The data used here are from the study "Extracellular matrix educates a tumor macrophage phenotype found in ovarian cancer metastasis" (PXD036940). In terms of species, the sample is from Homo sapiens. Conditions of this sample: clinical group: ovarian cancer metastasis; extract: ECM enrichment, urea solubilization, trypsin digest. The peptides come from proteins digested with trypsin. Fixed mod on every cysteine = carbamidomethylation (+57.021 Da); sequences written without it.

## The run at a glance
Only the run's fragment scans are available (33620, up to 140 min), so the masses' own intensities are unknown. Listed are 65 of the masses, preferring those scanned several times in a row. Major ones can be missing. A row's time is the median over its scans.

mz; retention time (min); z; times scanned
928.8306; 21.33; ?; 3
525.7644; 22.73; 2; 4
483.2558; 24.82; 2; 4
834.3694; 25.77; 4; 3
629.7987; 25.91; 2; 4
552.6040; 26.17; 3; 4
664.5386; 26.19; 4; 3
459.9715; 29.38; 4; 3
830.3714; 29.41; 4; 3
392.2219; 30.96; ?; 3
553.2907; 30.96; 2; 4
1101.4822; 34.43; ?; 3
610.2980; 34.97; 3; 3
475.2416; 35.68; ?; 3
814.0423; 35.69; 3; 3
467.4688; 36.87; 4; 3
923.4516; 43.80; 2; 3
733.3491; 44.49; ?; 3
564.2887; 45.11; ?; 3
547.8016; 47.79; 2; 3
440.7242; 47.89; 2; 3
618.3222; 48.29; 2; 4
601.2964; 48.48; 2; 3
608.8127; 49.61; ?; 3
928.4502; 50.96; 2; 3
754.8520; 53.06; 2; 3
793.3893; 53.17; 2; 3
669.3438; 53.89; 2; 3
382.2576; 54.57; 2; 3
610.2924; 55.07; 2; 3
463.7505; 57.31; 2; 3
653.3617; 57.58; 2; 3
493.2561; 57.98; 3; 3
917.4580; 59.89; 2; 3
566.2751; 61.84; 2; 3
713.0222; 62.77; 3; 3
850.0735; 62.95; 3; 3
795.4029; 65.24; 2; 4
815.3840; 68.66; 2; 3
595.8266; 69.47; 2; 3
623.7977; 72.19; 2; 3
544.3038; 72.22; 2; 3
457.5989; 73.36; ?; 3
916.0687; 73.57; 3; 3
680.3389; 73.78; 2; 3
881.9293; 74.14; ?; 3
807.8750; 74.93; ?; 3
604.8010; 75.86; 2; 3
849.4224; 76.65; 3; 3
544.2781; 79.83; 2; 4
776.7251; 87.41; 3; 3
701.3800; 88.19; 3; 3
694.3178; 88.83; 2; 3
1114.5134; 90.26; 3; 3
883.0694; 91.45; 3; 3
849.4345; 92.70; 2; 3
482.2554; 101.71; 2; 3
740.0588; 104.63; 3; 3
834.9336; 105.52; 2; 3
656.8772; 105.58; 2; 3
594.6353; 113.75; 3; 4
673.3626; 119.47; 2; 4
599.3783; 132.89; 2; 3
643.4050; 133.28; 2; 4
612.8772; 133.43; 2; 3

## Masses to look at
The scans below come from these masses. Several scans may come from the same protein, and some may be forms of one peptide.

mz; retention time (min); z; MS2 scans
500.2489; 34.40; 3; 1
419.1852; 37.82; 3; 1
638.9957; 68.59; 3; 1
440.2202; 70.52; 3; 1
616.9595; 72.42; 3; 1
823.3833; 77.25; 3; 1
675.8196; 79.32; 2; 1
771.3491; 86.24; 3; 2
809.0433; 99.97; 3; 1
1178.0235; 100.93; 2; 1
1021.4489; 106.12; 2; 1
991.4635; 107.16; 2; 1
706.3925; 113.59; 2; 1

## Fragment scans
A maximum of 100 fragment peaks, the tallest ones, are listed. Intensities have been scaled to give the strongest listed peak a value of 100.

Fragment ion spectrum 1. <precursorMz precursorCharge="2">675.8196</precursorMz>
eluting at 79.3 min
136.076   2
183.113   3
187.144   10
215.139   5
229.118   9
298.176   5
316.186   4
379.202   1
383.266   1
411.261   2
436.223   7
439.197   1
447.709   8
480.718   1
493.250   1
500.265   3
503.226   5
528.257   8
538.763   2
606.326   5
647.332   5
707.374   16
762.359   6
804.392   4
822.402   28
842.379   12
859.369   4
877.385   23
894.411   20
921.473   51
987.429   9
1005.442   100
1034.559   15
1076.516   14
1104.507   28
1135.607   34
Peptide matches:
* YGGLHFSDQVEV, 99%
Source protein: Collagen alpha-2(VI) chain (COL6A2, P12110)
Identified fragments:
- Y immonium, 136.076
- y2-18, 229.118
- b8^2, 439.197
- a5, 500.265
- b9^2, 503.226
- b5, 528.257
- b7, 762.359
- b8-18, 859.369
- b8, 877.385
- b9-18, 987.429
- b9, 1005.442
- a10, 1076.516
- b10, 1104.507

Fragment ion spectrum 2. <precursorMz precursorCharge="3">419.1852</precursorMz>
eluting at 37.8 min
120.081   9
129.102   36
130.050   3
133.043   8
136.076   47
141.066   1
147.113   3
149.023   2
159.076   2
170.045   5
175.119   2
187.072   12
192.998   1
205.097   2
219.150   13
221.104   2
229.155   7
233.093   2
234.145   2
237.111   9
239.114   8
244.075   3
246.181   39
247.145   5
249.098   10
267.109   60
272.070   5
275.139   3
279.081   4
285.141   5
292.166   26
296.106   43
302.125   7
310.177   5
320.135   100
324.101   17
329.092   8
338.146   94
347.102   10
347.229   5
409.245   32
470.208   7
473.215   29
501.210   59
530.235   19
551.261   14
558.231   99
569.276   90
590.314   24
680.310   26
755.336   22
Peptide matches:
* HEAYGECYKV, 99%
Source protein: Collagen alpha-2(VI) chain (COL6A2, P12110)
Identified fragments:
- C(cam) immonium, 133.043
- Y immonium, 136.076
- internal-GE-28, 159.076
- internal-GE, 187.072
- y2-17, 229.155
- a2, 239.114
- y2, 246.181
- b2-18, 249.098
- b2, 267.109
- y4^2, 285.141
- internal-YK, 292.166
- internal-CY-28, 296.106
- b3-18, 320.135
- internal-CY, 324.101
- internal-GEC-18, 329.092
- b3, 338.146
- internal-GEC, 347.102
- y3, 409.245
- a4, 473.215
- b4, 501.210
- a5, 530.235
- y4-18, 551.261
- b5, 558.231
- y4, 569.276
- y5-18, 680.310
- y6, 755.336

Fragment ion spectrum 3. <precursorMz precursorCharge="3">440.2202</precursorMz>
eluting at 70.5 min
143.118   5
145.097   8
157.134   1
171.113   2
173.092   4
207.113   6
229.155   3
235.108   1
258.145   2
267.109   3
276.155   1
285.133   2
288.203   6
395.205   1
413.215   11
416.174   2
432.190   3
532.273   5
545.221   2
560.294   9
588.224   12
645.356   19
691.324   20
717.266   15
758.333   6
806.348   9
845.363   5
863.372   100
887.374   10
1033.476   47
Peptide matches:
* TAIGIGDMFHEK, 99%
Source protein: Collagen alpha-2(VI) chain (COL6A2, P12110)
Identified fragments:
- internal-IG-28, 143.118
- a2, 145.097
- internal-IG, 171.113
- b2, 173.092
- y3^2, 207.113
- y2-18, 258.145
- internal-HE, 267.109
- y2, 276.155
- internal-FH, 285.133
- y3-18, 395.205
- y3, 413.215
- internal-MFH, 416.174
- y7^2, 432.190
- internal-MFHE, 545.221
- y5, 691.324
- y6, 806.348
- y7-18, 845.363
- y7, 863.372
- y9, 1033.476

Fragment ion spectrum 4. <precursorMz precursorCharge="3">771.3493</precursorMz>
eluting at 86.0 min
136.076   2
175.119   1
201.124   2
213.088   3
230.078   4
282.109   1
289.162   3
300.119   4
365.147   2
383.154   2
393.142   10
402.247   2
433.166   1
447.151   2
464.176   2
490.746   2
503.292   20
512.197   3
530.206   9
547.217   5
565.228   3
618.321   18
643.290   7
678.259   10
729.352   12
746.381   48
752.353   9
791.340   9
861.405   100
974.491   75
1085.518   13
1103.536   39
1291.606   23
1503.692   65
Peptide matches:
* NDYATMLPDSTEIDQDTINR, 99%
Source protein: Collagen alpha-2(VI) chain (COL6A2, P12110)
Identified fragments:
- Y immonium, 136.076
- y1, 175.119
- internal-PD, 213.088
- b2, 230.078
- internal-PDS-18, 282.109
- y2, 289.162
- internal-PDS, 300.119
- a3, 365.147
- b3, 393.142
- y3, 402.247
- b4-17, 447.151
- b4, 464.176
- y4, 503.292
- internal-PDSTE, 530.206
- b5-18, 547.217
- b5, 565.228
- y5, 618.321
- internal-PDSTEI, 643.290
- b6-18, 678.259
- y6-17, 729.352
- y6, 746.381
- y13^2, 752.353
- b7-18, 791.340
- y7, 861.405
- y8, 974.491
- y9-18, 1085.518
- y9, 1103.536
- y11, 1291.606
- y13, 1503.692

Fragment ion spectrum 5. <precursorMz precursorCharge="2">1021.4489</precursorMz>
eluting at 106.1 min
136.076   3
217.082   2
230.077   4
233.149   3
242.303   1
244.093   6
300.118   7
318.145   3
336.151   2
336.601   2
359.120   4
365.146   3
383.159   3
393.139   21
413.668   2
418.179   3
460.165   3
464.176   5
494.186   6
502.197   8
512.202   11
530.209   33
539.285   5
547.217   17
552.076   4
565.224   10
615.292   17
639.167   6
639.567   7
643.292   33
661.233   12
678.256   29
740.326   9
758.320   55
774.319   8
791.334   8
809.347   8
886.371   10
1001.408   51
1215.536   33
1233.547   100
Compared with scan 4, this peptide measures about 270.14 Da lighter. Shared peaks include that scan's b2, b3, b4 and b5. Shifted by that mass: that scan's y4 to 233.149 (y2 here), y13 to 1233.547 (y11 here).
Peptide matches:
* NDYATMLPDSTEIDQDTI, 90%
Source protein: Collagen alpha-2(VI) chain (COL6A2, P12110)
Identified fragments:
- Y immonium, 136.076
- internal-DT, 217.082
- b2, 230.077
- y2, 233.149
- internal-DQ, 244.093
- internal-PDS, 300.118
- internal-DQD, 359.120
- a3, 365.146
- b3, 393.139
- internal-DQDT, 460.165
- b4, 464.176
- internal-PDSTE, 530.209
- b5-18, 547.217
- b5, 565.224
- internal-PDSTEI, 643.292
- b6-18, 678.256
- b7-18, 791.334
- b7, 809.347
- y11-18, 1215.536
- y11, 1233.547

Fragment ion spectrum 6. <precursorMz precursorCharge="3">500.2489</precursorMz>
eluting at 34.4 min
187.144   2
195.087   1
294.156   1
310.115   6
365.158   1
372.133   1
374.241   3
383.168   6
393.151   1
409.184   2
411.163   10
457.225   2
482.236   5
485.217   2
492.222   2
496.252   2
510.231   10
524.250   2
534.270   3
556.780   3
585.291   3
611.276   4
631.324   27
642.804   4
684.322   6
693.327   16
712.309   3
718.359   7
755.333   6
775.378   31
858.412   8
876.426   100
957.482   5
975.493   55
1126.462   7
Peptide matches:
* ITDGHVTGSPCGGIK, 99%
Source protein: Collagen alpha-2(VI) chain (COL6A2, P12110)
Identified fragments:
- a2, 187.144
- internal-GH, 195.087
- internal-GHV, 294.156
- internal-DGH, 310.115
- internal-PCGG, 372.133
- y4, 374.241
- internal-DGHV, 409.184
- internal-TDGH, 411.163
- internal-PCGGI, 485.217
- a5, 496.252
- b5, 524.250
- y5, 534.270
- y11^2, 556.780
- y12^2, 585.291
- b13-18^2, 611.276
- y6, 631.324
- y13^2, 642.804
- y14-18^2, 684.322
- y14^2, 693.327
- y7, 718.359
- y8, 775.378
- y9-18, 858.412
- y9, 876.426
- y10-18, 957.482
- y10, 975.493

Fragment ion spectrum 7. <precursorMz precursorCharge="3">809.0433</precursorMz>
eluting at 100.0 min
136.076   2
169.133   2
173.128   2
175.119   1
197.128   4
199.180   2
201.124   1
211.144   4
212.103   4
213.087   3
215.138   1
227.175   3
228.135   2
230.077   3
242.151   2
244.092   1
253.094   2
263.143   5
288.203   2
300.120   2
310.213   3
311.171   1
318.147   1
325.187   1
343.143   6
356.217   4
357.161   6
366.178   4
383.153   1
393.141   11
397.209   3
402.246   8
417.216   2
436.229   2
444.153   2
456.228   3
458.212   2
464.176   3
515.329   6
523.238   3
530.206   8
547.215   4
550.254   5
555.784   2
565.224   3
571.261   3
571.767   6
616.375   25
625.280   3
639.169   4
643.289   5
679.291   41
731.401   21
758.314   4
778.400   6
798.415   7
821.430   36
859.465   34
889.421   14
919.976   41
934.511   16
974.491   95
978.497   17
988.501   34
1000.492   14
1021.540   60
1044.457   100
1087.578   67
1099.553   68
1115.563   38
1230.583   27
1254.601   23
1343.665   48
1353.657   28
Relative to scan 4, the neutral mass is about 113.08 Da heavier. Shared peaks include that scan's b2, b3, b4 and b5. Shifted by that mass: that scan's y1 to 288.203 (y2 here), y2 to 402.246 (y3 here), y3 to 515.329 (y4 here), y4 to 616.375 (y5 here), y5 to 731.401 (y6 here).
Peptide matches:
* NDYATMLPDSTEIDQDTINRI, 99%
Source protein: Collagen alpha-2(VI) chain (COL6A2, P12110)
Identified fragments:
- Y immonium, 136.076
- b2, 230.077
- y2, 288.203
- internal-PDS, 300.120
- b3, 393.141
- y3, 402.246
- internal-ATML, 417.216
- b4, 464.176
- y4, 515.329
- internal-PDSTE, 530.206
- b5-18, 547.215
- b5, 565.224
- y5, 616.375
- internal-PDSTEI, 643.289
- y6, 731.401
- y7, 859.465
- y8, 974.491
- y9, 1087.578

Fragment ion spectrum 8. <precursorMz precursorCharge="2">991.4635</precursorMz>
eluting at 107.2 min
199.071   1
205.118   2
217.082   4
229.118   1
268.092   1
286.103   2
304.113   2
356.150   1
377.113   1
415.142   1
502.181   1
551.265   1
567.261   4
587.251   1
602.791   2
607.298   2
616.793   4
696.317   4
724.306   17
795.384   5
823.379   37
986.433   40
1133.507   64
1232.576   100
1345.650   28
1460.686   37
Peptide matches:
* TDCPIHVYFVLDTSESV, 99%
Source protein: Collagen alpha-2(VI) chain (COL6A2, P12110)
Identified fragments:
- b2-18, 199.071
- y2, 205.118
- b2, 217.082
- internal-LD, 229.118
- internal-DTS-18, 286.103
- internal-DTS, 304.113
- b3, 377.113
- b9^2, 567.261
- b5, 587.251
- b10^2, 616.793
- a6, 696.317
- b6, 724.306
- a7, 795.384
- b7, 823.379
- b8, 986.433
- b9, 1133.507
- b10, 1232.576
- b11, 1345.650
- b12, 1460.686

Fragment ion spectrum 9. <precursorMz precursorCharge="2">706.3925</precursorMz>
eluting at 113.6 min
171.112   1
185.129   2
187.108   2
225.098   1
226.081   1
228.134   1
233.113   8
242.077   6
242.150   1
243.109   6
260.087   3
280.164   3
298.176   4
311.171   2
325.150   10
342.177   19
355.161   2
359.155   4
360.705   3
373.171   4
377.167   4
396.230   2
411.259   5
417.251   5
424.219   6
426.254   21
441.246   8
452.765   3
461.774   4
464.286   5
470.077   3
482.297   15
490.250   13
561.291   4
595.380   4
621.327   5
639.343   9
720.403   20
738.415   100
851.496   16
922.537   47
Peptide matches:
* QNVVPTVLALGSDV, 99%
Source protein: Collagen alpha-2(VI) chain (COL6A2, P12110)
Identified fragments:
- internal-LG, 171.112
- internal-LA, 185.129
- b2-18, 225.098
- b2-17, 226.081
- y2, 233.113
- internal-GSD-18, 242.077
- internal-ALG, 242.150
- b2, 243.109
- internal-GSD, 260.087
- internal-VPT-18, 280.164
- internal-VPT, 298.176
- b3-17, 325.150
- b3, 342.177
- y4-18, 359.155
- internal-LGSD, 373.171
- y4, 377.167
- internal-PTVL, 411.259
- b4-17, 424.219
- b4, 441.246
- internal-PTVLA, 482.297
- y5, 490.250
- y6, 561.291
- internal-PTVLAL, 595.380
- b6-18, 621.327
- b6, 639.343
- b7-18, 720.403
- b7, 738.415
- b8, 851.496
- b9, 922.537

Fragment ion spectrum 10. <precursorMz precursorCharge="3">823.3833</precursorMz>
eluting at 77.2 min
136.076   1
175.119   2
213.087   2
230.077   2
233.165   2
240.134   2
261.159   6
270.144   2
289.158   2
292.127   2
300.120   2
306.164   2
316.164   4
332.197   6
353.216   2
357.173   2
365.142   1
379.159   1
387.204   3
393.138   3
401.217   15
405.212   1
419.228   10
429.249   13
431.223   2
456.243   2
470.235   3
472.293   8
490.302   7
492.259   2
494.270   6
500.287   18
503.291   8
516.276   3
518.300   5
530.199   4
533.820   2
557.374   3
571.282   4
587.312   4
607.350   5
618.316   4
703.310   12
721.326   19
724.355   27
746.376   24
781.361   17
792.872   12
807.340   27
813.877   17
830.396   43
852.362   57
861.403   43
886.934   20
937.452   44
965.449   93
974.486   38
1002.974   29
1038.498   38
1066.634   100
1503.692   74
Compared with scan 4, this peptide measures about 156.10 Da heavier. Recurring here: that scan's y1, y2, y4, y5, y6, y7, y8 and y13. Shifted by that mass: scan 4's b5 to 721.326 (b6 here).
Peptide matches:
* RNDYATMLPDSTEIDQDTINR, 99%
Source protein: Collagen alpha-2(VI) chain (COL6A2, P12110)
Identified fragments:
- Y immonium, 136.076
- y1, 175.119
- internal-PD, 213.087
- internal-ND, 230.077
- y2, 289.158
- internal-PDS, 300.120
- internal-IDQ, 357.173
- internal-NDY, 393.138
- y4, 503.291
- y5, 618.316
- b6-18, 703.310
- b6, 721.326
- y6, 746.376
- b7, 852.362
- y7, 861.403
- a8, 937.452
- b8, 965.449
- y8, 974.486
- y13, 1503.692

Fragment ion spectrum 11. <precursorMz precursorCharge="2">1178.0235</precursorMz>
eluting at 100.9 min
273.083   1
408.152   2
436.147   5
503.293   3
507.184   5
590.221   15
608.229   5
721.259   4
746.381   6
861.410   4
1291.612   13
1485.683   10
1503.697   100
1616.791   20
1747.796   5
Compared with scan 4, the neutral mass is about 43.01 Da heavier. The peaks in common include that scan's y4, y6, y7, y11 and y13. Shifted by that mass: that scan's b2 to 273.083, b3 to 436.147, b4 to 507.184, b5 to 608.229.
Peptide matches:
* [+43.0058]-NDYATMLPDSTEIDQDTINR, 90%
Source protein: Collagen alpha-2(VI) chain (COL6A2, P12110)
Identified fragments:
- b2, 273.083
- a3, 408.152
- b3, 436.147
- y4, 503.293
- b4, 507.184
- b5-18, 590.221
- b5, 608.229
- b6-18, 721.259
- y6, 746.381
- y7, 861.410
- y11, 1291.612
- y13-18, 1485.683
- y13, 1503.697
- y14, 1616.791

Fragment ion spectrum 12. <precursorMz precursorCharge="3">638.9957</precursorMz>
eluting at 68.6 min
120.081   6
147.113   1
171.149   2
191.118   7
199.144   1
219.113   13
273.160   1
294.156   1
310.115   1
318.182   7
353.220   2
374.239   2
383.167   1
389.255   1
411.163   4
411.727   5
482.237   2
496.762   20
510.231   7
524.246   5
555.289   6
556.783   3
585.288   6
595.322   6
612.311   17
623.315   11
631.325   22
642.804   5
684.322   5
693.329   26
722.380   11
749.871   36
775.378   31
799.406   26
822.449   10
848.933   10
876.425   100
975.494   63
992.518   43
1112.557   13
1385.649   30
Relative to scan 6, the neutral mass is about 416.24 Da heavier. The peaks in common include scan 6's y6, y8, y9, y10, y11^2, y12^2, y13^2 and y14^2.
Peptide matches:
* FAVVITDGHVTGSPCGGIK, 99%
Source protein: Collagen alpha-2(VI) chain (COL6A2, P12110)
Identified fragments:
- F immonium, 120.081
- y1, 147.113
- internal-VV-28, 171.149
- a2, 191.118
- internal-VV, 199.144
- b2, 219.113
- internal-GHV, 294.156
- internal-DGH, 310.115
- b3, 318.182
- y4, 374.239
- internal-TDGH, 411.163
- y11^2, 556.783
- y12^2, 585.288
- y6, 631.325
- y13^2, 642.804
- y14-18^2, 684.322
- y14^2, 693.329
- y15^2, 749.871
- y8, 775.378
- y16^2, 799.406
- y17^2, 848.933
- y9, 876.425
- y10, 975.494
- y11, 1112.557
- y14, 1385.649

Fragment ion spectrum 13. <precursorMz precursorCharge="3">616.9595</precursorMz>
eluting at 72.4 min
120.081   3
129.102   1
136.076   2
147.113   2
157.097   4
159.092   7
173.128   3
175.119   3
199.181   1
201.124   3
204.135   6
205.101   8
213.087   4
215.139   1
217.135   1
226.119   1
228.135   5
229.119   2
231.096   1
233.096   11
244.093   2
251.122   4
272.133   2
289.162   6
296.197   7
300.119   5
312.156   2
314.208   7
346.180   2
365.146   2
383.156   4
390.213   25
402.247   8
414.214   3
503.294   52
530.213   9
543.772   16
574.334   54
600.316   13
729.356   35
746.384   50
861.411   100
Against scan 4, this peptide measures about 463.17 Da lighter. Recurring here: that scan's y1, y2, y3, y4, y6 and y7.
Peptide matches:
* TMLPDSTEIDQDTINR, 99%
Source protein: Collagen alpha-2(VI) chain (COL6A2, P12110)
Identified fragments:
- y1, 175.119
- internal-ID-28, 201.124
- a2, 205.101
- internal-PD, 213.087
- internal-TI, 215.139
- internal-IN, 228.135
- internal-ID, 229.119
- internal-TE, 231.096
- b2, 233.096
- internal-DQ, 244.093
- y2-17, 272.133
- y2, 289.162
- internal-PDS, 300.119
- b3, 346.180
- y3, 402.247
- y4, 503.294
- internal-PDSTE, 530.213
- y5-18, 600.316
- y6-17, 729.356
- y6, 746.384
- y7, 861.411

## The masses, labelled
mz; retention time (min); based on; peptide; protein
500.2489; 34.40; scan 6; ITDGHVTGSPCGGIK; COL6A2
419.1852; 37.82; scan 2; HEAYGECYKV; COL6A2
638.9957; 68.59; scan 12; FAVVITDGHVTGSPCGGIK; COL6A2
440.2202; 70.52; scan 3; TAIGIGDMFHEK; COL6A2
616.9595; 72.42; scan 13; TMLPDSTEIDQDTINR; COL6A2
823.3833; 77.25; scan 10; RNDYATMLPDSTEIDQDTINR; COL6A2
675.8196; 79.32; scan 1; YGGLHFSDQVEV; COL6A2
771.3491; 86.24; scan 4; NDYATMLPDSTEIDQDTINR; COL6A2
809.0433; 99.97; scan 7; NDYATMLPDSTEIDQDTINRI; COL6A2
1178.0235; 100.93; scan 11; [+43.0058]-NDYATMLPDSTEIDQDTINR; COL6A2
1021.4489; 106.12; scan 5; NDYATMLPDSTEIDQDTI; COL6A2
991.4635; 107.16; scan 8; TDCPIHVYFVLDTSESV; COL6A2
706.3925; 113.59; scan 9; QNVVPTVLALGSDV; COL6A2

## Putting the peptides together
- Scans 1, 2, 3, 4, 5, 6, 7, 8, 9, 10, 11, 12 and 13: 12 peptides of Collagen alpha-2(VI) chain (COL6A2, P12110). These scans cover residues 41-57, 96-107, 156-174, 213-234, 240-249, 755-766 and 967-980 of its 1019 residues.